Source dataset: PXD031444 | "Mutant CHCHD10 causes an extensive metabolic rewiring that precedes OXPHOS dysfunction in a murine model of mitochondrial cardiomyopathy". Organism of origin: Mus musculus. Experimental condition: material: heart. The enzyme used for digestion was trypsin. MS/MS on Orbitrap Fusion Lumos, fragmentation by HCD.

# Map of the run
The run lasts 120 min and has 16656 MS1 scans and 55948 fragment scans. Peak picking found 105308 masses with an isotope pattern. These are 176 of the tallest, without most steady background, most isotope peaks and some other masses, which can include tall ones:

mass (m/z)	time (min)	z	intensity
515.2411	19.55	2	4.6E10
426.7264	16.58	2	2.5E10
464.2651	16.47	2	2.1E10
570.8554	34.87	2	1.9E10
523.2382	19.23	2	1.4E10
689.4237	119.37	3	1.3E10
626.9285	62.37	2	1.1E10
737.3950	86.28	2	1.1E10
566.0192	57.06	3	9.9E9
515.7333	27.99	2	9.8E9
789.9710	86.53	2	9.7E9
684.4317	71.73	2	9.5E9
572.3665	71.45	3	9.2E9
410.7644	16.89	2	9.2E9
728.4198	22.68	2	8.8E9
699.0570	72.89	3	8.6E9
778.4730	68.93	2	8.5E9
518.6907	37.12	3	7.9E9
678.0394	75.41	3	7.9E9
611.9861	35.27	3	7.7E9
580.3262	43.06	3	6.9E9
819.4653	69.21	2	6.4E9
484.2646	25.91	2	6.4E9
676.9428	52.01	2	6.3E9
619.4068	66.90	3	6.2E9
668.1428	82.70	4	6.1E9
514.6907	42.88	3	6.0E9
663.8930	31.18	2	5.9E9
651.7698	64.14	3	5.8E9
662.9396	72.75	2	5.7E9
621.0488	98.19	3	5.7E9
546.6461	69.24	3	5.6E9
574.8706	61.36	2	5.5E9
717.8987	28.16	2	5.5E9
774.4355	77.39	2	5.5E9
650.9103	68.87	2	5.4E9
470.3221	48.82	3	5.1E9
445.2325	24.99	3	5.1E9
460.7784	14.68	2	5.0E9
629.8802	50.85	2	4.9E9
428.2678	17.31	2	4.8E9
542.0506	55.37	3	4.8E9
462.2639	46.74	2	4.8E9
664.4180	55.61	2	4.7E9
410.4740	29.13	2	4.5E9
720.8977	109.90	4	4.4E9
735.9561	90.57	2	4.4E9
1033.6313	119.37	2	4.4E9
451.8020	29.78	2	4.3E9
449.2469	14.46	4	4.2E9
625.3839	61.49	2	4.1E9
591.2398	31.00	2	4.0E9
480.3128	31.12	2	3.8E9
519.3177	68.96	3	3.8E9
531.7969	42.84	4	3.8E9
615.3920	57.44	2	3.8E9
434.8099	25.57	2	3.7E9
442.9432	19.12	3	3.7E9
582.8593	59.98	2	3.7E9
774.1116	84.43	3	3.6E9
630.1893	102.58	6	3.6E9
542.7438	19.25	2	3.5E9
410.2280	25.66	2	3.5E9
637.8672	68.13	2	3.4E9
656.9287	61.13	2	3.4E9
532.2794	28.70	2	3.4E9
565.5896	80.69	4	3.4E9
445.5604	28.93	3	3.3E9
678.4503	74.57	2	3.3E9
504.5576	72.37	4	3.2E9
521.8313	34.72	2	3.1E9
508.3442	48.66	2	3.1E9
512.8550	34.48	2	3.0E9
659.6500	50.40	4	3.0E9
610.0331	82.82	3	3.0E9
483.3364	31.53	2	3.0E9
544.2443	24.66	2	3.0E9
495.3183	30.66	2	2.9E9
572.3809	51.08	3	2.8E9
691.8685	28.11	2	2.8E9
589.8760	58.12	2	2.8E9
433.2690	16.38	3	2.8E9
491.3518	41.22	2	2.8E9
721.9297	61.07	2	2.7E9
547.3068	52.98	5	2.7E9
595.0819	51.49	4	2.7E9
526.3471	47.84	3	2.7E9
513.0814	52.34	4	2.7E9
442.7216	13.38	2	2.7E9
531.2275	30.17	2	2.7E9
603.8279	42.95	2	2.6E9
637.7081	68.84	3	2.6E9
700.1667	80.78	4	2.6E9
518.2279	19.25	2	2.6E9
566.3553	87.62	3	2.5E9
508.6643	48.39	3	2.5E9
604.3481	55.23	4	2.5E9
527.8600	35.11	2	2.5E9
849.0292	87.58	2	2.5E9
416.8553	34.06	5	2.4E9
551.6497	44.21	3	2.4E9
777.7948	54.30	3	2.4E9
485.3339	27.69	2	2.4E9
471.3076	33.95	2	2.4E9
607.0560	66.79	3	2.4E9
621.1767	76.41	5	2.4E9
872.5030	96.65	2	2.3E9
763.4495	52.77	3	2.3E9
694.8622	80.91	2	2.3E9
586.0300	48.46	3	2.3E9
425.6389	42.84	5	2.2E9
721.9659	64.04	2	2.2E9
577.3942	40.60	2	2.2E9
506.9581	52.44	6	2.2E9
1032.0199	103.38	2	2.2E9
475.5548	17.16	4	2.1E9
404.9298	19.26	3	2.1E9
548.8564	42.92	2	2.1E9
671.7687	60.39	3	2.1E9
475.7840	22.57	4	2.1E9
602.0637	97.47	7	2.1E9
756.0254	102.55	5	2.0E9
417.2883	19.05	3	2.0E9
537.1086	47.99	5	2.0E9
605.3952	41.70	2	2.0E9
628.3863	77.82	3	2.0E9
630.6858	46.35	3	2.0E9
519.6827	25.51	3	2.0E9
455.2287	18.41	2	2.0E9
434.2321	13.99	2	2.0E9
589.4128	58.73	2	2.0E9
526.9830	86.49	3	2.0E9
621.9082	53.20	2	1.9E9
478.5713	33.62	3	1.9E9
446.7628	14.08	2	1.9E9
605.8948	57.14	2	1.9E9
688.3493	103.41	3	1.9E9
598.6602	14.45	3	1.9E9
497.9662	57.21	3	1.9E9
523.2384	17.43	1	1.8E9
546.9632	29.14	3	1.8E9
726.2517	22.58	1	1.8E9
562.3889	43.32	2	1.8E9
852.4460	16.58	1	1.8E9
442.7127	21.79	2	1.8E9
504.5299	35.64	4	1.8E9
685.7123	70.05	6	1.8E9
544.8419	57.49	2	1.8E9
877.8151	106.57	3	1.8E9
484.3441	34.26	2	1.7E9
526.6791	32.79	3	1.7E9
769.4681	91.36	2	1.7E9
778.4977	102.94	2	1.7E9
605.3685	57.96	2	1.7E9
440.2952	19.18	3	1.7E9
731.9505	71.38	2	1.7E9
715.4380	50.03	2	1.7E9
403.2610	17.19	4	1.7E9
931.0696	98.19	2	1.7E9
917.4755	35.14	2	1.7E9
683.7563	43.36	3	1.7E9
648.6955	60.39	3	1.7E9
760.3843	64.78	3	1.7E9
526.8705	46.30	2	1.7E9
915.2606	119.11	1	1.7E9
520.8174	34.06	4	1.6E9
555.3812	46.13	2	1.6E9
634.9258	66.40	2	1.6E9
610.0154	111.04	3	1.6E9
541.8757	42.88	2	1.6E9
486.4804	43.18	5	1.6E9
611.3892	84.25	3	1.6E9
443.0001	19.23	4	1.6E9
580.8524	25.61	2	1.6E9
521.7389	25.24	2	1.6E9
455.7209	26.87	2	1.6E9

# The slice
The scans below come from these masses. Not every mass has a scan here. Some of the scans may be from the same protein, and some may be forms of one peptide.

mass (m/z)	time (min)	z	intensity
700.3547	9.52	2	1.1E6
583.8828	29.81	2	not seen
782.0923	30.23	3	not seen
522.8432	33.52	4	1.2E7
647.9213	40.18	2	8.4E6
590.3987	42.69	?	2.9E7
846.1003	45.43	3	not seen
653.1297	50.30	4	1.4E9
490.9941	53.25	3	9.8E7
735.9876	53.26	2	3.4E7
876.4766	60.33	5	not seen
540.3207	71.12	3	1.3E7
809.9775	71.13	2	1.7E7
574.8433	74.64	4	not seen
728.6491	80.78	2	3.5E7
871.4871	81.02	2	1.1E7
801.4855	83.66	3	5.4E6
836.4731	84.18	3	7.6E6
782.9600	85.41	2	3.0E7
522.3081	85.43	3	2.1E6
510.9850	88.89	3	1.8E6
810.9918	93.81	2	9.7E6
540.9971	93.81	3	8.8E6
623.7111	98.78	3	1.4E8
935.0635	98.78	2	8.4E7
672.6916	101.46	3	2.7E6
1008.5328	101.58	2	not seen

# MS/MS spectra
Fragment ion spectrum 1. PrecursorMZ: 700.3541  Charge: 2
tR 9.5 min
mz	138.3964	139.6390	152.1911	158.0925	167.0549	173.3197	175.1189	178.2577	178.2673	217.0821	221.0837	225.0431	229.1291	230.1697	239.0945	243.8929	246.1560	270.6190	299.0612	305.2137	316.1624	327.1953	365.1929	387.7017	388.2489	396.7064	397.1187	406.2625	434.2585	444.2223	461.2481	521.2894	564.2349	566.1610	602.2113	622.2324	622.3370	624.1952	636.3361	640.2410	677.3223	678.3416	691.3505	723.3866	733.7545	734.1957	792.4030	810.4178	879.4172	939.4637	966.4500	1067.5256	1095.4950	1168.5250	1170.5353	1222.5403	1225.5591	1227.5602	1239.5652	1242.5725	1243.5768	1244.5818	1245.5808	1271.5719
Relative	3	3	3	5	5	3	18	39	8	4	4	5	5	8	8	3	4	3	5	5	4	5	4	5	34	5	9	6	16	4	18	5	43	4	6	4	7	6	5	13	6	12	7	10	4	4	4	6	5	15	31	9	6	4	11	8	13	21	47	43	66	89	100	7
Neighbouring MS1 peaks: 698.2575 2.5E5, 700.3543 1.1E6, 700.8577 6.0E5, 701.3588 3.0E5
Assigned peaks: 966.4500 -> y9, 461.2481 -> y4, 175.1189 -> y1, 434.2585 -> b1, 939.4637 -> b6, 723.3866 -> b4, 1067.5256 -> b7, 691.3505 -> p-H2O^2, 622.3370 -> b3, 810.4178 -> b5, 677.3223 -> y6, 406.2625 -> a1, 521.2894 -> b2, 305.2137 -> whole tag, 879.4172 -> y8, 229.1291 -> y2-NH3, 158.0925 -> y1-NH3, 246.1560 -> y2, 316.1624 -> y3-NH3, 792.4030 -> b5-H2O, 444.2223 -> y4-NH3
Suggested sequence: [TMTpro]-ESTTSEQSAR, probability 99%
Protein: ATP synthase F(1) complex subunit gamma, mitochondrial (Atp5f1c, Q91VR2)

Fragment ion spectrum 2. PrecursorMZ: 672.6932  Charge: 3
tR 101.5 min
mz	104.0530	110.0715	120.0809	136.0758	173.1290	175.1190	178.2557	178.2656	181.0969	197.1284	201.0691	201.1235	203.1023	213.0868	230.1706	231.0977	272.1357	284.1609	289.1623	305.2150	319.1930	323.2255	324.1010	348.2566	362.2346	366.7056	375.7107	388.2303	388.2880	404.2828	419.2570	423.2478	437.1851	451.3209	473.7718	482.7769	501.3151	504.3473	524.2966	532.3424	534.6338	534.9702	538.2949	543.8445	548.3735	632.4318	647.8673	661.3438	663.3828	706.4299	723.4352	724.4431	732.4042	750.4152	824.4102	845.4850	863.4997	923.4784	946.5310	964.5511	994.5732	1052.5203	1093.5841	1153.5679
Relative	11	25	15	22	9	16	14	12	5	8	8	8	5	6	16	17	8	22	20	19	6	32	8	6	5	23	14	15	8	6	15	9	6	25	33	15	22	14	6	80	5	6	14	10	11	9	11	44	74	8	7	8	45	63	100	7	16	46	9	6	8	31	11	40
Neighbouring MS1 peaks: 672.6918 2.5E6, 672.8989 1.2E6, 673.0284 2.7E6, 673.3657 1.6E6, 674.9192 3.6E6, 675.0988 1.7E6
Assigned peaks: 824.4102 -> y6, 532.3424 -> b3, 663.3828 -> b4, 750.4152 -> b5, 923.4784 -> y7, 732.4042 -> b5-H2O, 661.3438 -> y5, 1153.5679 -> y9, 1052.5203 -> y8, 501.3151 -> y4, 136.0758 -> imm Y, 289.1623 -> y2, 305.2150 -> whole tag, 231.0977 -> internal-TE, 175.1190 -> y1, 863.4997 -> b6, 388.2303 -> y3, 419.2570 -> b2, 504.3473 -> a3, 1093.5841 -> b8, 104.0530 -> imm M, 173.1290 -> internal-SL-CO, 946.5310 -> b7-H2O, 201.1235 -> internal-SL, 272.1357 -> y2-NH3, 324.1010 -> internal-YC[Carbamidomethyl], 845.4850 -> b6-H2O, 964.5511 -> b7, 437.1851 -> internal-YC[Carbamidomethyl]L, 213.0868 -> internal-TE-H2O, 203.1023 -> internal-TE-CO, 362.2346 -> b1
Suggested sequence: [TMTpro]-GGIMSLTEVYC[Carbamidomethyl]LVNR, probability 99%
Protein: Vacuolar protein-sorting-associated protein 36 (Vps36, Q91XD6)

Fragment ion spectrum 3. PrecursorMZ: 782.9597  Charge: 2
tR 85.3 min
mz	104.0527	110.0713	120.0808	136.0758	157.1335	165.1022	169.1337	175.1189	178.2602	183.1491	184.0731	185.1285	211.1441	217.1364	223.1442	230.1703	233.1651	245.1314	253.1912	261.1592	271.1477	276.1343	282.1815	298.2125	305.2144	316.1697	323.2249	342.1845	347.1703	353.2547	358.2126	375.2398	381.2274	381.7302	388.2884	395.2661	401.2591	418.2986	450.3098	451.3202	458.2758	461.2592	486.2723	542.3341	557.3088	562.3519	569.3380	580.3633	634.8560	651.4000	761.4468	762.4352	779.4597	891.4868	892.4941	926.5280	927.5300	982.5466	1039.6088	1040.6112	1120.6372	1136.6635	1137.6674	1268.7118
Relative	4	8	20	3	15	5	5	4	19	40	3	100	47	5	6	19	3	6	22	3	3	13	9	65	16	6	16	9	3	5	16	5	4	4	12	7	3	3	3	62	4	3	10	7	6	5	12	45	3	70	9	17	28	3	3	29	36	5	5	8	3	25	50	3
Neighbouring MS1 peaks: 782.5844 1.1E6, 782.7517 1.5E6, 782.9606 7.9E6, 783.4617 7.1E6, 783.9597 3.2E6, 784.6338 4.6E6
Assigned peaks: 185.1285 -> b2, 651.4000 -> y3, 298.2125 -> b3, 451.3202 -> y1, 211.1441 -> internal-PL, 580.3633 -> y2, 183.1491 -> internal-PL-CO, 926.5280 -> y5, 779.4597 -> y4, 1136.6635 -> y7, 120.0808 -> imm F, 762.4352 -> y4-NH3, 358.2126 -> internal-PLF, 305.2144 -> whole tag, 157.1335 -> a2, 276.1343 -> internal-FQ, 486.2723 -> internal-PLFQ, 342.1845 -> internal-LMP, 761.4468 -> y4-H2O, 557.3088 -> internal-PLFQA, 316.1697 -> internal-ALM, 245.1314 -> internal-LM, 217.1364 -> internal-LM-CO, 562.3519 -> y2-H2O, 1039.6088 -> y6, 104.0527 -> imm M, 233.1651 -> internal-LF-CO, 347.1703 -> internal-FQA, 261.1592 -> internal-LF
Suggested sequence: IALMPLFQAEK[TMTpro], probability 99%
Protein: NADH dehydrogenase [ubiquinone] 1 alpha subcomplex subunit 13 (Ndufa13, Q9ERS2)

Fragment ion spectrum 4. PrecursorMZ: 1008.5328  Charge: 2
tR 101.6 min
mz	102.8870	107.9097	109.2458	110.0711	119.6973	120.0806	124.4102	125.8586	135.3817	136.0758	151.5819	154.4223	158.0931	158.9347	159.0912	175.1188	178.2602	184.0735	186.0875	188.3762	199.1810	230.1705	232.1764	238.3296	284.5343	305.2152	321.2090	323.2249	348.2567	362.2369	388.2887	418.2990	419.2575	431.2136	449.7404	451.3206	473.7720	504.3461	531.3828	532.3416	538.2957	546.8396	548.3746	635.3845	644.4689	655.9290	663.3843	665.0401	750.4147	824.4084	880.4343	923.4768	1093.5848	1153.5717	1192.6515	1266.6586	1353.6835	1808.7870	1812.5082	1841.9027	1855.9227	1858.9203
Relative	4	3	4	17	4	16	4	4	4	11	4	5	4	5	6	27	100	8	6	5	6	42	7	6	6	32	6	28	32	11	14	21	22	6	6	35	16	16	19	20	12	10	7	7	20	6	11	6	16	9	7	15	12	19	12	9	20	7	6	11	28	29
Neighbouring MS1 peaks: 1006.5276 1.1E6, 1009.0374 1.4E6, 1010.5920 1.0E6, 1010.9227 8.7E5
Same neutral mass as scan 2, at another charge and at about the same time. Recurring here: scan 2's b3, b4, b5, b8, y1, y6, y7 and y9.
Assigned peaks: 305.2152 -> whole tag, 175.1188 -> y1, 419.2575 -> b2, 532.3416 -> b3, 1353.6835 -> y11, 1153.5717 -> y9, 504.3461 -> a3, 750.4147 -> b5, 923.4768 -> y7, 1093.5848 -> b8, 1192.6515 -> b9, 362.2369 -> b1, 663.3843 -> b4, 136.0758 -> imm Y, 1266.6586 -> y10, 824.4084 -> y6, 635.3845 -> a4, 431.2136 -> internal-SLTE, 158.0931 -> y1-NH3
Suggested sequence: [TMTpro]-GGIMSLTEVYC[Carbamidomethyl]LVNR, probability 99%
Protein: Vacuolar protein-sorting-associated protein 36 (Vps36, Q91XD6)

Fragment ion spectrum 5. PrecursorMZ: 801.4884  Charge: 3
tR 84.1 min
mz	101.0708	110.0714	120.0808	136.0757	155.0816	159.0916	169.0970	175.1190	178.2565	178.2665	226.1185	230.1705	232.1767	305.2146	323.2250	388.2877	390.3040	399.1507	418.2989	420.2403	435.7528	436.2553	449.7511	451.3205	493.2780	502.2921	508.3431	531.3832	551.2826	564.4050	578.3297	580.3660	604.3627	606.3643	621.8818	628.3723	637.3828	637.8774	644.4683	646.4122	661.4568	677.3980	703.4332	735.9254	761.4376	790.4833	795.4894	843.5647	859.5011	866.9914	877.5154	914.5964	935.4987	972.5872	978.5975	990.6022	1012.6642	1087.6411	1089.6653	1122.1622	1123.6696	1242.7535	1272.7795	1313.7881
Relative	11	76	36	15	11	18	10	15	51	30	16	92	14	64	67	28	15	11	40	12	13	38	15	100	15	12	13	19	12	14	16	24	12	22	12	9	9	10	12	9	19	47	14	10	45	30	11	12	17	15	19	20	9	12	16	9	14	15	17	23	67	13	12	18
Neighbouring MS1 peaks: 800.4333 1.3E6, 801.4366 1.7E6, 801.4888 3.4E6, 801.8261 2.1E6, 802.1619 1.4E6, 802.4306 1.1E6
Assigned peaks: 451.3205 -> y1, 305.2146 -> whole tag, 677.3980 -> b4, 436.2553 -> b1, 790.4833 -> b5, 580.3660 -> y2, 606.3643 -> b3, 877.5154 -> b6, 1313.7881 -> y6, 859.5011 -> b6-H2O, 1089.6653 -> b8, 493.2780 -> b2, 1012.6642 -> y3, 1242.7535 -> y5, 972.5872 -> b7-H2O, 621.8818 -> y5^2, 795.4894 -> p-H2O^3, 990.6022 -> b7
Suggested sequence: [TMTpro]-MGLAISLVATEK[TMTpro]EK[TMTpro], probability 99%
Protein: ATP-dependent RNA helicase DDX1 (Ddx1, Q91VR5)
Likely also present: [TMTpro]-LLLQAAPQFHPGYPLK[TMTpro] (3+, m/z 801.15): 531.3832 -> b2, 564.4050 -> y2, 644.4683 -> b3, 661.4568 -> y3, 843.5647 -> b5, 914.5964 -> b6, 978.5975 -> y6

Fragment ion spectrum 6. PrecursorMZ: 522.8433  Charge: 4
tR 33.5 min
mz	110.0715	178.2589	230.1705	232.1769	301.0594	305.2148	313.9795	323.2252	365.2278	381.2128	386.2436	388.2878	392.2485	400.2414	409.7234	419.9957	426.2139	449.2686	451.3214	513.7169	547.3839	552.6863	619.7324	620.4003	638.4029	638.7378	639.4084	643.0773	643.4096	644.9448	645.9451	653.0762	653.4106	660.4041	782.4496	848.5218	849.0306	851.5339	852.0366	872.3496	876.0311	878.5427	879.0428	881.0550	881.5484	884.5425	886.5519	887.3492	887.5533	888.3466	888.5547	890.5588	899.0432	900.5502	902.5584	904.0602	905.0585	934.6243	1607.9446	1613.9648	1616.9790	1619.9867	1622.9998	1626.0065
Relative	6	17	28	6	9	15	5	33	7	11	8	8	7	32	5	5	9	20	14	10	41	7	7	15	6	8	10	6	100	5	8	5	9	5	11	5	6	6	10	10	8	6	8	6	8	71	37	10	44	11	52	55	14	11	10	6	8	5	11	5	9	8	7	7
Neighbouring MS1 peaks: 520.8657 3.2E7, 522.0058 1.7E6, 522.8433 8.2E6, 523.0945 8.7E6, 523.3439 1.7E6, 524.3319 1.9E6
Assigned peaks: 547.3839 -> y4^2, 400.2414 -> b5^2, 449.2686 -> b2, 305.2148 -> whole tag, 451.3214 -> y1, 782.4496 -> b5-NH3, 392.2485 -> b1
Suggested sequence: [TMTpro]-SGPPRPVPLK[TMTpro]K[TMTpro], probability 90%
Protein: NADP-dependent malic enzyme, mitochondrial (Me3, Q8BMF3)

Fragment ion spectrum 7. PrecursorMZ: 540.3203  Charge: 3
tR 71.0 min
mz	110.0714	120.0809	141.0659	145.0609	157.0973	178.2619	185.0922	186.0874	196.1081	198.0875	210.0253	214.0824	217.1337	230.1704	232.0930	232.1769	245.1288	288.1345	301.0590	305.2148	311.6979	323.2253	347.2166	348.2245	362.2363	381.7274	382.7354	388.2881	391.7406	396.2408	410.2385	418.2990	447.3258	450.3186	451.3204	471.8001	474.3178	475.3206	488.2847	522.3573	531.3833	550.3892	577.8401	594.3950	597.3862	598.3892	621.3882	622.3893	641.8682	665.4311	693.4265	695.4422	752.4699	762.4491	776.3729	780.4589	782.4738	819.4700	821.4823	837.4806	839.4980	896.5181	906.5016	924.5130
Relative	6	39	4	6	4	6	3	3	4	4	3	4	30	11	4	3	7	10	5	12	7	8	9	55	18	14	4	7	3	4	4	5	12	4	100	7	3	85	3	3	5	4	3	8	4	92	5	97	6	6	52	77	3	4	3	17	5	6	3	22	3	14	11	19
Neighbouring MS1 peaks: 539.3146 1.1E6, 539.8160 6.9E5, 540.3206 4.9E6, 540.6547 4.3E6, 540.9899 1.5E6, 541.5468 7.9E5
Assigned peaks: 451.3204 -> y1, 622.3893 -> b3, 598.3892 -> y2, 475.3206 -> b2, 695.4422 -> y3, 348.2245 -> y3^2, 693.4265 -> b4, 120.0809 -> imm F, 217.1337 -> internal-PF-CO, 837.4806 -> b6, 924.5130 -> b7, 362.2363 -> b1, 780.4589 -> b5, 896.5181 -> a7, 447.3258 -> a2, 305.2148 -> whole tag, 906.5016 -> b7-H2O, 594.3950 -> a3, 245.1288 -> internal-PF, 819.4700 -> b6-H2O, 145.0609 -> internal-SG, 665.4311 -> a4, 782.4738 -> y4, 214.0824 -> internal-SGS-H2O, 157.0973 -> internal-SP-CO, 762.4491 -> b5-H2O, 382.7354 -> y4-H2O^2, 232.0930 -> internal-SGS, 391.7406 -> y4^2, 185.0922 -> internal-SP, 821.4823 -> y5-H2O, 839.4980 -> y5
Suggested sequence: [TMTpro]-GIFASGSPFK[TMTpro], probability 99%
Protein: NADP-dependent malic enzyme, mitochondrial (Me3, Q8BMF3)

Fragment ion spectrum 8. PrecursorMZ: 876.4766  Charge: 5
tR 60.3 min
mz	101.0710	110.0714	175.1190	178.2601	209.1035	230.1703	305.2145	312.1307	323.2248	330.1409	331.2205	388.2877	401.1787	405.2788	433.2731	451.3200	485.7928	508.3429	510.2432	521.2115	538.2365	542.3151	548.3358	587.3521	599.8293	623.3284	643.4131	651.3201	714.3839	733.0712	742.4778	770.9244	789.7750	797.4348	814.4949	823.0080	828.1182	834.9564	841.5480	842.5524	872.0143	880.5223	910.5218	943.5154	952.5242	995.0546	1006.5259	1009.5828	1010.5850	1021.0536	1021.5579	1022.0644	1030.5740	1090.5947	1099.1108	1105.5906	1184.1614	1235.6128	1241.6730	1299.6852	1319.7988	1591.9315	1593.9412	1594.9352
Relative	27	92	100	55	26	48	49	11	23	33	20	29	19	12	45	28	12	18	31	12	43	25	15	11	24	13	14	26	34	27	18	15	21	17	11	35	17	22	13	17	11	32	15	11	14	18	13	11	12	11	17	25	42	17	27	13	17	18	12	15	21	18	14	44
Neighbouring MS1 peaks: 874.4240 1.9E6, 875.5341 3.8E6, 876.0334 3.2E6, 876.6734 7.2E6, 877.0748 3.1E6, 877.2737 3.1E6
Assigned peaks: none made
Suggested sequence: unidentified

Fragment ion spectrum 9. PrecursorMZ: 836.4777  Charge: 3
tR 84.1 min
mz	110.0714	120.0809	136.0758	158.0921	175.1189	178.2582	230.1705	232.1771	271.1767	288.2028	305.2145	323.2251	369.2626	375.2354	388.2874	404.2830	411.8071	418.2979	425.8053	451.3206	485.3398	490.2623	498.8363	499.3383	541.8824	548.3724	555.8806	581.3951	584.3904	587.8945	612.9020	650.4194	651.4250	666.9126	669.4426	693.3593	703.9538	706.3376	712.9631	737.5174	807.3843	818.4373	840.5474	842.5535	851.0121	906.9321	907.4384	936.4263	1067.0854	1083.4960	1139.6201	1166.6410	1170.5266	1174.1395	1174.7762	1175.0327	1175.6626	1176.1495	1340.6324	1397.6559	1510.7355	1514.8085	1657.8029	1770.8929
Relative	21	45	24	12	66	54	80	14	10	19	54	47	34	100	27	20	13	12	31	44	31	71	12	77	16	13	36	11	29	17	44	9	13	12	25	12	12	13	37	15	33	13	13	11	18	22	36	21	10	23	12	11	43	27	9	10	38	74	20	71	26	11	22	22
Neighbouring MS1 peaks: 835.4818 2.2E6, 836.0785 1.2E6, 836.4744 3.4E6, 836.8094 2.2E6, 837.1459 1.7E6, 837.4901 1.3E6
Assigned peaks: 375.2354 -> y3, 499.3383 -> b3^2, 1397.6559 -> y13, 490.2623 -> y4, 175.1189 -> y1, 305.2145 -> whole tag, 120.0809 -> imm F, 612.9020 -> b6^2, 1170.5266 -> y10, 712.9631 -> b8^2, 555.8806 -> b4^2, 369.2626 -> b1^2, 807.3843 -> y7, 425.8053 -> b2^2, 584.3904 -> b5^2, 1510.7355 -> y14, 669.4426 -> b7^2, 1083.4960 -> y9, 1657.8029 -> y15, 1770.8929 -> y16, 936.4263 -> y8, 1340.6324 -> y12, 288.2028 -> y2, 851.0121 -> b10^2, 737.5174 -> b1, 706.3376 -> y6, 703.9538 -> b8-H2O^2, 158.0921 -> y1-NH3, 271.1767 -> y2-NH3, 1067.0854 -> b14^2
Suggested sequence: [TMTpro]-K[TMTpro]LFIGGLSFETTDDSLR, probability 90%
Protein: Heterogeneous nuclear ribonucleoprotein A3 (Hnrnpa3, Q8BG05)

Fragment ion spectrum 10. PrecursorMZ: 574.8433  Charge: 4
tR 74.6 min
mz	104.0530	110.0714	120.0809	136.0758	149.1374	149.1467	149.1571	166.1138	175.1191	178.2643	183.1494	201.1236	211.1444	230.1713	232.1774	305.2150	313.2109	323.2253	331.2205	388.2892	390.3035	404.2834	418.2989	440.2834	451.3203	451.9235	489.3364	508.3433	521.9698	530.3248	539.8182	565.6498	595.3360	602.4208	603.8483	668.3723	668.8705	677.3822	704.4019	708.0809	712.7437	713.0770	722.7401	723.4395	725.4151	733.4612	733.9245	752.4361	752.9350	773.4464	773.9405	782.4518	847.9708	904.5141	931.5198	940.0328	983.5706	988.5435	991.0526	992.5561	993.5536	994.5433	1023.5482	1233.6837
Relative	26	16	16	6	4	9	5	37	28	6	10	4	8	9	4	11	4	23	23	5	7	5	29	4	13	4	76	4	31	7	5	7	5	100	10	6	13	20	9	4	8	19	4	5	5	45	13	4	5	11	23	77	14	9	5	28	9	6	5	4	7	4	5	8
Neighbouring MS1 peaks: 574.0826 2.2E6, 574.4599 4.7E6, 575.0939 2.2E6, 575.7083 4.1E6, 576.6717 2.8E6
Assigned peaks: 602.4208 -> b3, 782.4518 -> y10^2, 489.3364 -> b2, 733.4612 -> b4, 166.1138 -> y2^2, 521.9698 -> y10^3, 418.2989 -> b1, 940.0328 -> y13^2, 175.1191 -> y1, 104.0530 -> imm M, 773.9405 -> y10-NH3^2, 331.2205 -> y2, 677.3822 -> y8^2, 120.0809 -> imm F, 847.9708 -> y11^2, 733.9245 -> y9^2, 668.8705 -> y8-NH3^2, 305.2150 -> whole tag, 773.4464 -> y10-H2O^2, 603.8483 -> y7^2, 183.1494 -> internal-PL-CO, 983.5706 -> b12^2, 904.5141 -> y12^2, 211.1444 -> internal-PL, 390.3035 -> a1, 565.6498 -> y11^3, 668.3723 -> y8-H2O^2, 725.4151 -> y9-NH3^2, 595.3360 -> y7-NH3^2, 539.8182 -> y6^2, 931.5198 -> y13-NH3^2, 451.9235 -> y8^3, 313.2109 -> y2-H2O, 708.0809 -> b13^3
Suggested sequence: [TMTpro]-IALMPLFQAEK[TMTpro]DRR, probability 99%
Protein: NADH dehydrogenase [ubiquinone] 1 alpha subcomplex subunit 13 (Ndufa13, Q9ERS2)

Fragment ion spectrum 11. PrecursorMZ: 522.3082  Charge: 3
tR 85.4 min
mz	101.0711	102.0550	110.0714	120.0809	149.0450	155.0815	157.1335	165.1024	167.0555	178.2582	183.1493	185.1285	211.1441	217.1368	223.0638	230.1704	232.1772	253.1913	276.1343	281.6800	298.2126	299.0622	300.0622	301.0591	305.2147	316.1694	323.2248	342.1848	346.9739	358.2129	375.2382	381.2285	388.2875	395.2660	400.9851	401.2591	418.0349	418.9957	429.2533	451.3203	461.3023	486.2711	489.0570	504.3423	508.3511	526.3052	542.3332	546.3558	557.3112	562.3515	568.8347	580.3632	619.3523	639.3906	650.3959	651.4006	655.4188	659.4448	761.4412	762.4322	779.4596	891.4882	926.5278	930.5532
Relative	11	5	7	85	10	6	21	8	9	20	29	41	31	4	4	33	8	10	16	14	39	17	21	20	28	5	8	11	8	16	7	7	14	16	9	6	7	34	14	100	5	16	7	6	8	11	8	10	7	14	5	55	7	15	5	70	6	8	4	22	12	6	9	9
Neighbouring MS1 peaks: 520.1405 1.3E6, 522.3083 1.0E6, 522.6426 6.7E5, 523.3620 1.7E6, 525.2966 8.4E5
Same neutral mass as scan 3, at another charge and at about the same time. The peaks in common include that scan's b2, b3, y1, y2, y3, y4 and y5.
Assigned peaks: 451.3203 -> y1, 120.0809 -> imm F, 651.4006 -> y3, 580.3632 -> y2, 185.1285 -> b2, 298.2126 -> b3, 211.1441 -> internal-PL, 183.1493 -> internal-PL-CO, 305.2147 -> whole tag, 762.4322 -> y4-NH3, 157.1335 -> a2, 358.2129 -> internal-PLF, 276.1343 -> internal-FQ, 486.2711 -> internal-PLFQ, 639.3906 -> b6, 429.2533 -> b4, 562.3515 -> y2-H2O, 281.6800 -> y2-H2O^2, 779.4596 -> y4, 101.0711 -> imm Q, 342.1848 -> internal-LMP, 526.3052 -> b5, 926.5278 -> y5, 381.2285 -> y4-H2O^2, 557.3112 -> internal-PLFQA, 401.2591 -> a4, 102.0550 -> imm E, 316.1694 -> internal-ALM, 568.8347 -> y7^2, 761.4412 -> y4-H2O
Suggested sequence: IALMPLFQAEK[TMTpro], probability 99%
Protein: NADH dehydrogenase [ubiquinone] 1 alpha subcomplex subunit 13 (Ndufa13, Q9ERS2)

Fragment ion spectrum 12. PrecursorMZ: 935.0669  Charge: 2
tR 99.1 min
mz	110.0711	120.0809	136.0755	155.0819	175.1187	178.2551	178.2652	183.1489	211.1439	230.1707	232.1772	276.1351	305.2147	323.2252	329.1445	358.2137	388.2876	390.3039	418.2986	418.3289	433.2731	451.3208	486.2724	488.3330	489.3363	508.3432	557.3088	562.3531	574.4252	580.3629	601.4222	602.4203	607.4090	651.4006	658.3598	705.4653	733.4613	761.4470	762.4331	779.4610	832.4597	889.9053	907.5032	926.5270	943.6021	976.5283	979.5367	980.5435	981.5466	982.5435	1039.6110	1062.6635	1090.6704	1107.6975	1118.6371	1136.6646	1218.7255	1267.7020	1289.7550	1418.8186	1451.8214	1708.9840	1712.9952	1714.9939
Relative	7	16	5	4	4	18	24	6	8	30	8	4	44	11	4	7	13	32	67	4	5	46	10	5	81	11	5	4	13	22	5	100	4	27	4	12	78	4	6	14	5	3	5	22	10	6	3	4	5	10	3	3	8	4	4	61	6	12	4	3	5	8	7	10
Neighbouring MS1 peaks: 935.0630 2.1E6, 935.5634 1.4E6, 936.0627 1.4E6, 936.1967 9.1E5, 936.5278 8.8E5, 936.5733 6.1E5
Relative to scan 3, the neutral mass is about 304.21 Da heavier. Recurring here: scan 3's y1, y2, y3, y4, y5, y6 and y7. Moved by the same mass: scan 3's b2 to 489.3363, b3 to 602.4203.
Assigned peaks: 602.4203 -> b3, 489.3363 -> b2, 733.4613 -> b4, 418.2986 -> b1, 1136.6646 -> y7, 451.3208 -> y1, 305.2147 -> whole tag, 390.3039 -> a1, 651.4006 -> y3, 926.5270 -> y5, 580.3629 -> y2, 120.0809 -> imm F, 779.4610 -> y4, 574.4252 -> a3, 1267.7020 -> y8, 705.4653 -> a4, 943.6021 -> b6, 486.2724 -> internal-PLFQ, 211.1439 -> internal-PL, 1090.6704 -> b7, 358.2137 -> internal-PLF, 762.4331 -> y4-NH3, 183.1489 -> internal-PL-CO, 1218.7255 -> b8, 1451.8214 -> y10, 557.3088 -> internal-PLFQA, 1289.7550 -> b9, 276.1351 -> internal-FQ, 562.3531 -> y2-H2O, 329.1445 -> internal-QAE, 761.4470 -> y4-H2O, 1039.6110 -> y6
Suggested sequence: [TMTpro]-IALMPLFQAEK[TMTpro], probability 99%
Protein: NADH dehydrogenase [ubiquinone] 1 alpha subcomplex subunit 13 (Ndufa13, Q9ERS2)

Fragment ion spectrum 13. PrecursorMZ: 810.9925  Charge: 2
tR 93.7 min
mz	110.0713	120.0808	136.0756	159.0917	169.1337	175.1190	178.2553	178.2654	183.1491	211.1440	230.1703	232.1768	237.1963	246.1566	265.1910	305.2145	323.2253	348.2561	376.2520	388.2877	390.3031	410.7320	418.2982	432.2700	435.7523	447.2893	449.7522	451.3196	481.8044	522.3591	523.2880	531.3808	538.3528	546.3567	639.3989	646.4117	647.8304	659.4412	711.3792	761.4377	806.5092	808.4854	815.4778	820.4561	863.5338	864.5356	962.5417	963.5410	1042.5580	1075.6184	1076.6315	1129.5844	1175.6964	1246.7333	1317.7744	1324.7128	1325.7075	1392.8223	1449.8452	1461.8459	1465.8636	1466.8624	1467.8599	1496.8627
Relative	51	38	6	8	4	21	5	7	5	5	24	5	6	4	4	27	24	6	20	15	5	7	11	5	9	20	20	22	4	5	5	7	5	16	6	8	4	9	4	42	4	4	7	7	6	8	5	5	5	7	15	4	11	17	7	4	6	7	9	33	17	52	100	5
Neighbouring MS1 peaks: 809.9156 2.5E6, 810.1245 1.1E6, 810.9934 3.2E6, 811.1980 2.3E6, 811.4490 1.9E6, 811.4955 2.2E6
Assigned peaks: 120.0808 -> imm F, 305.2145 -> whole tag, 175.1190 -> y1, 376.2520 -> b1, 447.2893 -> b2, 546.3567 -> b3, 659.4412 -> b4, 815.4778 -> y8, 1075.6184 -> y10, 348.2561 -> a1, 863.5338 -> b6, 963.5410 -> y9 M+1, 962.5417 -> y9, 246.1566 -> y2, 806.5092 -> b5
Suggested sequence: [TMTpro]-AAVLFGVVNTVAR, probability 99%
Protein: Protein-cysteine N-palmitoyltransferase HHAT-like protein (Hhatl, Q9D1G3)

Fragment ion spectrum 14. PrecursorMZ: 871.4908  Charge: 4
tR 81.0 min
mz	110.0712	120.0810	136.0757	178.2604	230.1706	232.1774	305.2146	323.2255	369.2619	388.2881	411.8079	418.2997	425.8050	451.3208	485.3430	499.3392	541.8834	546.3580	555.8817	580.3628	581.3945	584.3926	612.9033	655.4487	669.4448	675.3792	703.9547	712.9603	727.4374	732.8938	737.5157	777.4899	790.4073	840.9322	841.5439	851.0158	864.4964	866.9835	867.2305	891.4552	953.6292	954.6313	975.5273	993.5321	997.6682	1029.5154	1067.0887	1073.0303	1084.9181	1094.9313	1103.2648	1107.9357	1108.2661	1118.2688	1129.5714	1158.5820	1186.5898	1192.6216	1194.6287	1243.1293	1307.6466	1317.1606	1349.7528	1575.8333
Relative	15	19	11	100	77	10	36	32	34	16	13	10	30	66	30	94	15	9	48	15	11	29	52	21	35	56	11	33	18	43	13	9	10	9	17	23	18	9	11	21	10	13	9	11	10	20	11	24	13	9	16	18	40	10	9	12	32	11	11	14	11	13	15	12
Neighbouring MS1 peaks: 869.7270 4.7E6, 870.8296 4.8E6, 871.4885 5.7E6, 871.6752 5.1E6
Assigned peaks: 499.3392 -> b3^2, 451.3208 -> y1, 675.3792 -> y8^2, 612.9033 -> b6^2, 555.8817 -> b4^2, 732.8938 -> y9^2, 305.2146 -> whole tag, 669.4448 -> b7^2, 369.2619 -> b1^2, 712.9603 -> b8^2, 1186.5898 -> y18^2, 425.8050 -> b2^2, 584.3926 -> b5^2, 1073.0303 -> y15^2, 851.0158 -> b10^2, 891.4552 -> y12^2, 1029.5154 -> y14^2, 120.0810 -> imm F, 727.4374 -> y3, 864.4964 -> y4, 110.0712 -> imm H, 580.3628 -> y2, 1349.7528 -> y8, 1243.1293 -> y19^2, 737.5157 -> b1, 703.9547 -> b8-H2O^2, 1067.0887 -> b14^2, 867.2305 -> p-NH3^4 M+1, 993.5321 -> y5, 997.6682 -> b3, 790.4073 -> y10^2, 840.9322 -> y11^2, 1129.5714 -> y16^2, 777.4899 -> b9-H2O^2, 866.9835 -> p-NH3^4, 975.5273 -> y5-H2O
Suggested sequence: [TMTpro]-K[TMTpro]LFIGGLSFETTDDSLREHFEK[TMTpro] at M+1, probability 99%
Protein: Heterogeneous nuclear ribonucleoprotein A3 (Hnrnpa3, Q8BG05)

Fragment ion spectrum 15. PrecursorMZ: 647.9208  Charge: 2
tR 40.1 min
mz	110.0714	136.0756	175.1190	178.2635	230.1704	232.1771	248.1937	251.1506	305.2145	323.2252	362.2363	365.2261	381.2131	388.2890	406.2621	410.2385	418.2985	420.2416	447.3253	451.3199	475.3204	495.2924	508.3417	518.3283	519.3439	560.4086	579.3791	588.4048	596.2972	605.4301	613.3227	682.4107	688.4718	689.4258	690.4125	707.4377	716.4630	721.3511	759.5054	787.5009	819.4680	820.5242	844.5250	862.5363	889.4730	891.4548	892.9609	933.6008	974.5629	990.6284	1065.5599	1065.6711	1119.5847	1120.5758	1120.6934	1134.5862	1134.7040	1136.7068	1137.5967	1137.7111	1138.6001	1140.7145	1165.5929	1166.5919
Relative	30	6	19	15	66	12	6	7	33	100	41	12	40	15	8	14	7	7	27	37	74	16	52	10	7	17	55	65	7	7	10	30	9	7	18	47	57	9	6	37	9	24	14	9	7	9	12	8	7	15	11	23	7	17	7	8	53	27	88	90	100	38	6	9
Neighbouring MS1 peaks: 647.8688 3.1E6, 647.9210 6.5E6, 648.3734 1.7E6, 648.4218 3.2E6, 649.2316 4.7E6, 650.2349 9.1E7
Assigned peaks: 475.3204 -> b2, 588.4048 -> b3, 716.4630 -> b4, 579.3791 -> y3, 508.3417 -> y2, 707.4377 -> y4, 362.2363 -> b1, 451.3199 -> y1, 787.5009 -> b5, 305.2145 -> whole tag, 447.3253 -> a2, 820.5242 -> y5, 690.4125 -> y4-NH3, 560.4086 -> a3, 844.5250 -> b6, 688.4718 -> a4, 933.6008 -> y6, 689.4258 -> y4-H2O, 759.5054 -> a5
Suggested sequence: [TMTpro]-GLIQAGK[TMTpro], probability 99%
Protein: Pyrroline-5-carboxylate reductase 3 (Pycr3, Q9DCC4)

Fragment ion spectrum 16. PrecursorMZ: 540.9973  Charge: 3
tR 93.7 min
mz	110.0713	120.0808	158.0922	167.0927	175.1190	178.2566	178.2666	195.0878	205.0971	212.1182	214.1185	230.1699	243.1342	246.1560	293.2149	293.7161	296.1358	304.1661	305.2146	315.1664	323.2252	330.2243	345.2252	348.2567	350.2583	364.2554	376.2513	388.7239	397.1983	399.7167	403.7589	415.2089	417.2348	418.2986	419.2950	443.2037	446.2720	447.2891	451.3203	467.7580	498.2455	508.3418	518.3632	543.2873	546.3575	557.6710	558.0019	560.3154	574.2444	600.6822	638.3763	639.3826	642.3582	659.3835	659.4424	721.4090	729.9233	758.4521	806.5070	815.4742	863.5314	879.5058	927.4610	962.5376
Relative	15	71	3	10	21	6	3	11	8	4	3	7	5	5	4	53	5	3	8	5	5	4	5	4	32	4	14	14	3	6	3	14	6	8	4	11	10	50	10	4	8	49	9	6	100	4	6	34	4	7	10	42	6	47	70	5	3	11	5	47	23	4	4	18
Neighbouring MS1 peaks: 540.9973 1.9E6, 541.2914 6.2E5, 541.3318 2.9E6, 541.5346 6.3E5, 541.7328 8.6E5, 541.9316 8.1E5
The same neutral mass as scan 13, at another charge and at about the same time. The peaks in common include scan 13's b3, b4, b5, b6, y1, y2, y8 and y9.
Assigned peaks: 546.3575 -> b3, 120.0808 -> imm F, 659.4424 -> b4, 447.2891 -> b2, 815.4742 -> y8, 659.3835 -> y6, 560.3154 -> y5, 863.5314 -> b6, 175.1190 -> y1, 962.5376 -> y9, 376.2513 -> b1, 758.4521 -> y7, 446.2720 -> y4, 518.3632 -> a3, 305.2146 -> whole tag, 205.0971 -> internal-FG, 543.2873 -> y5-NH3, 642.3582 -> y6-NH3, 806.5070 -> b5, 246.1560 -> y2, 315.1664 -> internal-VNT, 345.2252 -> y3, 419.2950 -> a2, 348.2567 -> a1, 304.1661 -> internal-FGV, 214.1185 -> internal-VN, 158.0922 -> y1-NH3
Suggested sequence: [TMTpro]-AAVLFGVVNTVAR, probability 99%
Protein: Protein-cysteine N-palmitoyltransferase HHAT-like protein (Hhatl, Q9D1G3)

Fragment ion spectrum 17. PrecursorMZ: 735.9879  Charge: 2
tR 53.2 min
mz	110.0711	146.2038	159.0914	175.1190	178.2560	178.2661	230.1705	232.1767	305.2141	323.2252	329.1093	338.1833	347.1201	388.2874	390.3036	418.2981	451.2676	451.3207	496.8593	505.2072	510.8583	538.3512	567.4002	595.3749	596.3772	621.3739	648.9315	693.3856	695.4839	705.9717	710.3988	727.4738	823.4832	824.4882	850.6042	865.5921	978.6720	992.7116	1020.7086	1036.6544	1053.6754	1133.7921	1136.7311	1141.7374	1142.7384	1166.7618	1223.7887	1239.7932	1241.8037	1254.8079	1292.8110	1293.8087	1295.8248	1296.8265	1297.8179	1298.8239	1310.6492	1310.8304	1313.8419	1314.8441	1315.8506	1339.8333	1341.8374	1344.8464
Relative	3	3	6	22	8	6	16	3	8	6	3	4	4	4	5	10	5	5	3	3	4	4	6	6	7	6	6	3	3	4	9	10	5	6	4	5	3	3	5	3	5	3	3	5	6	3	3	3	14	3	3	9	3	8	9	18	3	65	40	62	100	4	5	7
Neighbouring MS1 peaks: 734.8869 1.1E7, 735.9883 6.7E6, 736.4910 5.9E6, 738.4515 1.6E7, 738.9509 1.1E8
Assigned peaks: 175.1190 -> y1, 727.4738 -> p-NH3^2, 418.2981 -> b1, 305.2141 -> whole tag, 648.9315 -> b6^2, 567.4002 -> b5^2, 621.3739 -> y5, 1053.6754 -> y6, 390.3036 -> a1, 451.2676 -> y3, 1020.7086 -> b4, 510.8583 -> b4^2, 338.1833 -> y2, 850.6042 -> b2, 992.7116 -> a4, 1036.6544 -> y6-NH3, 1133.7921 -> b5
Suggested sequence: [TMTpro]-IK[TMTpro]GILYR, probability 98%
Protein: ATP synthase F(1) complex subunit gamma, mitochondrial (Atp5f1c, Q91VR2)

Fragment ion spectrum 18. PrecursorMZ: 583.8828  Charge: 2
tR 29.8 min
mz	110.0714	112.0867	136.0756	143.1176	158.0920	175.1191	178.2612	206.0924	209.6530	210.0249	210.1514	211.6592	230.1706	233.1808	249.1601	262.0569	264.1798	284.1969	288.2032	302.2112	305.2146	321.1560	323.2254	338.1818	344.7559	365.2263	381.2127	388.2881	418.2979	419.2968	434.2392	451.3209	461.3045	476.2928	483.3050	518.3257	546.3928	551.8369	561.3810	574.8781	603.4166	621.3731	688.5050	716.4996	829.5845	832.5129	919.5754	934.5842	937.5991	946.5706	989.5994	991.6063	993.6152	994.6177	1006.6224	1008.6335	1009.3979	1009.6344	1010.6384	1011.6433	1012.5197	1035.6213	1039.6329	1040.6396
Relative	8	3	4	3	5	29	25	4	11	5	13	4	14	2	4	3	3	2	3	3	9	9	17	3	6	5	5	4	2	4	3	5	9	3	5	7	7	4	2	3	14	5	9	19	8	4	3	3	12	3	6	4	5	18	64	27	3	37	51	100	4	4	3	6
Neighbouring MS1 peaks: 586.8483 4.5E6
Against scan 17, the neutral mass is about 304.21 Da lighter. The peaks in common include that scan's y1, y2 and y5. Moved by the same mass: scan 17's b2 to 546.3928, b4 to 716.4996, b5 to 829.5845.
Assigned peaks: 175.1191 -> y1, 716.4996 -> b4, 603.4166 -> b3, 305.2146 -> whole tag, 321.1560 -> y2-NH3, 688.5050 -> a4, 829.5845 -> b5, 546.3928 -> b2, 621.3731 -> y5, 158.0920 -> y1-NH3, 136.0756 -> imm Y, 434.2392 -> y3-NH3, 574.8781 -> p-H2O^2, 338.1818 -> y2, 112.0867 -> imm R-NH3
Suggested sequence: IK[TMTpro]GILYR, probability 98%
Protein: ATP synthase F(1) complex subunit gamma, mitochondrial (Atp5f1c, Q91VR2)

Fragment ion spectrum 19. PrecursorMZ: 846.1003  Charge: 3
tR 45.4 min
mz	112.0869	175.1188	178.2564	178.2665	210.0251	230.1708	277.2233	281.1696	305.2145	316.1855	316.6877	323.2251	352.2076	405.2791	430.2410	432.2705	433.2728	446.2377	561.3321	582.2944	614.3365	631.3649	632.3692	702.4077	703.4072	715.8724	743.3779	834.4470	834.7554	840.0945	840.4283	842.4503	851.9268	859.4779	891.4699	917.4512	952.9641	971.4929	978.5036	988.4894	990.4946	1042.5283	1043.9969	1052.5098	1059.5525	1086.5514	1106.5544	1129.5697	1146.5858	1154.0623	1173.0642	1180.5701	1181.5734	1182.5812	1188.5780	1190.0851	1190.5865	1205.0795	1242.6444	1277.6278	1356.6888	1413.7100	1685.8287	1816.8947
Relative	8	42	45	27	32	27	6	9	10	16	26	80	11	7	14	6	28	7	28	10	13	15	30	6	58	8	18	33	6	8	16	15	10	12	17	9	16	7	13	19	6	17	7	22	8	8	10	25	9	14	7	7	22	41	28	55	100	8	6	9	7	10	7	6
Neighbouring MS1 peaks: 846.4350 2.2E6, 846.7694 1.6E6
Assigned peaks: 703.4072 -> b4, 175.1188 -> y1, 834.4470 -> b5, 632.3692 -> b3, 561.3321 -> b2, 433.2728 -> b1, 1129.5697 -> y10-NH3, 1052.5098 -> y20^2, 988.4894 -> y19^2, 743.3779 -> y6-NH3, 891.4699 -> b6, 1042.5283 -> y9-NH3, 840.4283 -> p-NH3^3, 952.9641 -> y18^2, 316.1855 -> y5^2, 842.4503 -> y7-NH3, 631.3649 -> y5, 430.2410 -> y7^2, 978.5036 -> b7, 614.3365 -> y5-NH3, 859.4779 -> y7, 305.2145 -> whole tag, 1413.7100 -> y13-NH3, 851.9268 -> y16^2, 1106.5544 -> b8, 917.4512 -> y17^2, 1277.6278 -> b10, 1146.5858 -> y10, 840.0945 -> p-H2O^3, 715.8724 -> y13^2, 112.0869 -> imm R-NH3, 1059.5525 -> y9, 971.4929 -> y8-NH3, 1043.9969 -> y20-NH3^2, 1356.6888 -> y12-NH3, 1685.8287 -> y16-NH3, 405.2791 -> a1, 432.2705 -> y3, 1242.6444 -> y11-NH3
Suggested sequence: [TMTpro]-QQAAMGSQGNLSAEVEQATRR, probability 99%
Protein: V-type proton ATPase subunit G 2 (Atp6v1g2, Q9WTT4)

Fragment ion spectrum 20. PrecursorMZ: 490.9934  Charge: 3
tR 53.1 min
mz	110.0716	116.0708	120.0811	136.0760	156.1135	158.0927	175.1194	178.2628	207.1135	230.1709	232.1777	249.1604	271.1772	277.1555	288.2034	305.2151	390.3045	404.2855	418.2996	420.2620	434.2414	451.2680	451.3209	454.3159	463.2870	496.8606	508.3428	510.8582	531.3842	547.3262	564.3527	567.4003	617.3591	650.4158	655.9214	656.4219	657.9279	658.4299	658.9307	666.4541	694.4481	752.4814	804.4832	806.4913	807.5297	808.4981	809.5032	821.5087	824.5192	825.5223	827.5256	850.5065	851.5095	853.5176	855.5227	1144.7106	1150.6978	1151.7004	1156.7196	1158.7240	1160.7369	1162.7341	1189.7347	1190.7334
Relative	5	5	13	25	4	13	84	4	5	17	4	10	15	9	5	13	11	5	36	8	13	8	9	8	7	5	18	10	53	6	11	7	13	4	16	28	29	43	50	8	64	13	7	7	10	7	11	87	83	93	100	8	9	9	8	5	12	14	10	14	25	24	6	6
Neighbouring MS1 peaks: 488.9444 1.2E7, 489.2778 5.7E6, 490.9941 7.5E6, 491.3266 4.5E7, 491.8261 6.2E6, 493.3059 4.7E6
Same neutral mass as scan 17, at another charge and at about the same time. Recurring here: scan 17's b1, b4^2, b5^2, y1 and y3.
Assigned peaks: 175.1194 -> y1, 418.2996 -> b1, 136.0760 -> imm Y, 434.2414 -> y3-NH3, 305.2151 -> whole tag, 158.0927 -> y1-NH3, 564.3527 -> y4, 390.3045 -> a1, 510.8582 -> b4^2, 454.3159 -> b3^2, 451.2680 -> y3, 567.4003 -> b5^2, 547.3262 -> y4-NH3
Suggested sequence: [TMTpro]-IK[TMTpro]GILYR, probability 98%
Protein: ATP synthase F(1) complex subunit gamma, mitochondrial (Atp5f1c, Q91VR2)

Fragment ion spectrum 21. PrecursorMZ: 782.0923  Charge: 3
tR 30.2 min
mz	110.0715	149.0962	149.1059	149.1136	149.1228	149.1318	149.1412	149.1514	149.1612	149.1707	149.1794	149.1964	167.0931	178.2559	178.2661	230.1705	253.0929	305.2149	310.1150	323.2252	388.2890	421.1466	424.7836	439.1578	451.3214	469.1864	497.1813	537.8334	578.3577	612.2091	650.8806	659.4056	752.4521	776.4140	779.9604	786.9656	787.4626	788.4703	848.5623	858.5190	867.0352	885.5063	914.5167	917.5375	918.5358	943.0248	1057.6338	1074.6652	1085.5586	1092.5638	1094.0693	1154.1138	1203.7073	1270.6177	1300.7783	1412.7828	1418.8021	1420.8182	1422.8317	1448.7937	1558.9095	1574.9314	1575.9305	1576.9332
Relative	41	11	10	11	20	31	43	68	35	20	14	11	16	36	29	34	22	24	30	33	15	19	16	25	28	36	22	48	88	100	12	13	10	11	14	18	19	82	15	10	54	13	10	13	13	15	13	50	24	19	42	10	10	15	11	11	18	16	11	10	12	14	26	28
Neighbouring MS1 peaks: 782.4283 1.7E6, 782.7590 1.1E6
Assigned peaks: 612.2091 -> b5, 867.0352 -> y9^2, 1074.6652 -> y6, 537.8334 -> y6^2, 110.0715 -> imm H, 469.1864 -> a4, 310.1150 -> internal-GHD, 451.3214 -> y1, 439.1578 -> internal-EGHD, 305.2149 -> whole tag, 497.1813 -> b4, 424.7836 -> y4^2, 848.5623 -> y4, 1270.6177 -> b8, 659.4056 -> internal-PK[TMTpro]E, 885.5063 -> internal-PK[TMTpro]EPE, 1057.6338 -> y6-NH3, 776.4140 -> p-NH3^3, 1203.7073 -> y7, 858.5190 -> y9-NH3^2
Suggested sequence: [Acetyl]-MEGHDPK[TMTpro]EPEQLRK[TMTpro], probability 90%
Protein: a variant or close relative of Heterogeneous nuclear ribonucleoprotein A3 (Hnrnpa3, Q8BG05)

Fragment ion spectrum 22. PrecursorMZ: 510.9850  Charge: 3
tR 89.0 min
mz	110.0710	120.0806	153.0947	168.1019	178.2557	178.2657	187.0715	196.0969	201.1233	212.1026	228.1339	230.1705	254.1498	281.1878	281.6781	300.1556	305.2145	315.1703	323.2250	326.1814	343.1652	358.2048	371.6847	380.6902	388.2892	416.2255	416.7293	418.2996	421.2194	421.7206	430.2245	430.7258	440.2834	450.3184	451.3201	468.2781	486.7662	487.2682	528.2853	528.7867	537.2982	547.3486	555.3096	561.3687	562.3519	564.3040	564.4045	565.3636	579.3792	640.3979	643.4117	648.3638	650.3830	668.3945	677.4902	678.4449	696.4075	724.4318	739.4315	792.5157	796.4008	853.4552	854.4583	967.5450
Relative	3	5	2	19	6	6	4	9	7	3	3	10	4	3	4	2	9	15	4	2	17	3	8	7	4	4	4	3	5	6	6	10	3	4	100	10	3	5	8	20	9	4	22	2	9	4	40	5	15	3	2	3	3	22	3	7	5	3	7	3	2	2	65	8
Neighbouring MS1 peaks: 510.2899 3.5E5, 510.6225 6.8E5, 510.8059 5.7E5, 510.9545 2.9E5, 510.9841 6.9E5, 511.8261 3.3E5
Assigned peaks: 451.3201 -> y1, 854.4583 -> b5, 564.4045 -> y2, 555.3096 -> b2, 668.3945 -> b3, 468.2781 -> b1, 537.2982 -> b2-H2O, 305.2145 -> whole tag, 967.5450 -> b6, 739.4315 -> b4, 201.1233 -> internal-SL, 187.0715 -> internal-AD, 792.5157 -> y4, 650.3830 -> b3-H2O, 677.4902 -> y3, 440.2834 -> a1, 640.3979 -> a3, 300.1556 -> internal-LAD
Suggested sequence: [TMTpro]-YSLADLLK[TMTpro], probability 99%
Protein: Protein-cysteine N-palmitoyltransferase HHAT-like protein (Hhatl, Q9D1G3)

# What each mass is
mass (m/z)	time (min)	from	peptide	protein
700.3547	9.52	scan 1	[TMTpro]-ESTTSEQSAR	Atp5f1c
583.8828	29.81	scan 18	IK[TMTpro]GILYR	Atp5f1c
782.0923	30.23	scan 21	[Acetyl]-MEGHDPK[TMTpro]EPEQLRK[TMTpro]	a variant or close relative of Hnrnpa3
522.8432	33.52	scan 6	[TMTpro]-SGPPRPVPLK[TMTpro]K[TMTpro]	Me3
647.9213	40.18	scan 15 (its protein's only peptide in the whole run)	[TMTpro]-GLIQAGK[TMTpro]	Pycr3 (rests on one peptide)
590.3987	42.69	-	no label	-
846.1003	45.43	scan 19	[TMTpro]-QQAAMGSQGNLSAEVEQATRR	Atp6v1g2
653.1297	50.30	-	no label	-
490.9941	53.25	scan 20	[TMTpro]-IK[TMTpro]GILYR	Atp5f1c
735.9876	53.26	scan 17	[TMTpro]-IK[TMTpro]GILYR	Atp5f1c
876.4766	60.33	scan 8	no label	-
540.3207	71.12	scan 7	[TMTpro]-GIFASGSPFK[TMTpro]	Me3
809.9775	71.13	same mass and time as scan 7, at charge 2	[TMTpro]-GIFASGSPFK[TMTpro]	Me3
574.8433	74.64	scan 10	[TMTpro]-IALMPLFQAEK[TMTpro]DRR	Ndufa13
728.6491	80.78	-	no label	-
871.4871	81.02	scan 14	[TMTpro]-K[TMTpro]LFIGGLSFETTDDSLREHFEK[TMTpro] at M+1	Hnrnpa3
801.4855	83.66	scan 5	[TMTpro]-MGLAISLVATEK[TMTpro]EK[TMTpro]	Ddx1
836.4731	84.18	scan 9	[TMTpro]-K[TMTpro]LFIGGLSFETTDDSLR	Hnrnpa3
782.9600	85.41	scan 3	IALMPLFQAEK[TMTpro]	Ndufa13
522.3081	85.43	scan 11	IALMPLFQAEK[TMTpro]	Ndufa13
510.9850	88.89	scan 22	[TMTpro]-YSLADLLK[TMTpro]	Hhatl
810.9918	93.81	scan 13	[TMTpro]-AAVLFGVVNTVAR	Hhatl
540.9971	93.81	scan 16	[TMTpro]-AAVLFGVVNTVAR	Hhatl
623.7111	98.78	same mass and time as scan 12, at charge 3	[TMTpro]-IALMPLFQAEK[TMTpro]	Ndufa13
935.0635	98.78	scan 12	[TMTpro]-IALMPLFQAEK[TMTpro]	Ndufa13
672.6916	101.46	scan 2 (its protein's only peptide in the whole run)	[TMTpro]-GGIMSLTEVYC[Carbamidomethyl]LVNR	Vps36 (rests on one peptide)
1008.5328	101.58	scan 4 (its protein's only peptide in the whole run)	[TMTpro]-GGIMSLTEVYC[Carbamidomethyl]LVNR	Vps36 (rests on one peptide)

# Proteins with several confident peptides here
- Scans 1, 17, 18 and 20: 2 peptides of ATP synthase F(1) complex subunit gamma, mitochondrial (Atp5f1c, Q91VR2). These scans cover residues 137-143 and 244-253 of its 298 residues.
- Scans 3, 10, 11 and 12: 2 peptides of NADH dehydrogenase [ubiquinone] 1 alpha subcomplex subunit 13 (Ndufa13, Q9ERS2). These scans cover residues 69-82 of its 144 residues.
- Scans 6 and 7: 2 peptides of NADP-dependent malic enzyme, mitochondrial (Me3, Q8BMF3). These scans cover residues 38-48 and 463-472 of its 604 residues.
- Scans 9, 14 and 21: 3 peptides of Heterogeneous nuclear ribonucleoprotein A3 (Hnrnpa3, Q8BG05) or of its close relatives.
- Scans 13, 16 and 22: 2 peptides of Protein-cysteine N-palmitoyltransferase HHAT-like protein (Hhatl, Q9D1G3). These scans cover residues 202-209 and 302-314 of its 503 residues.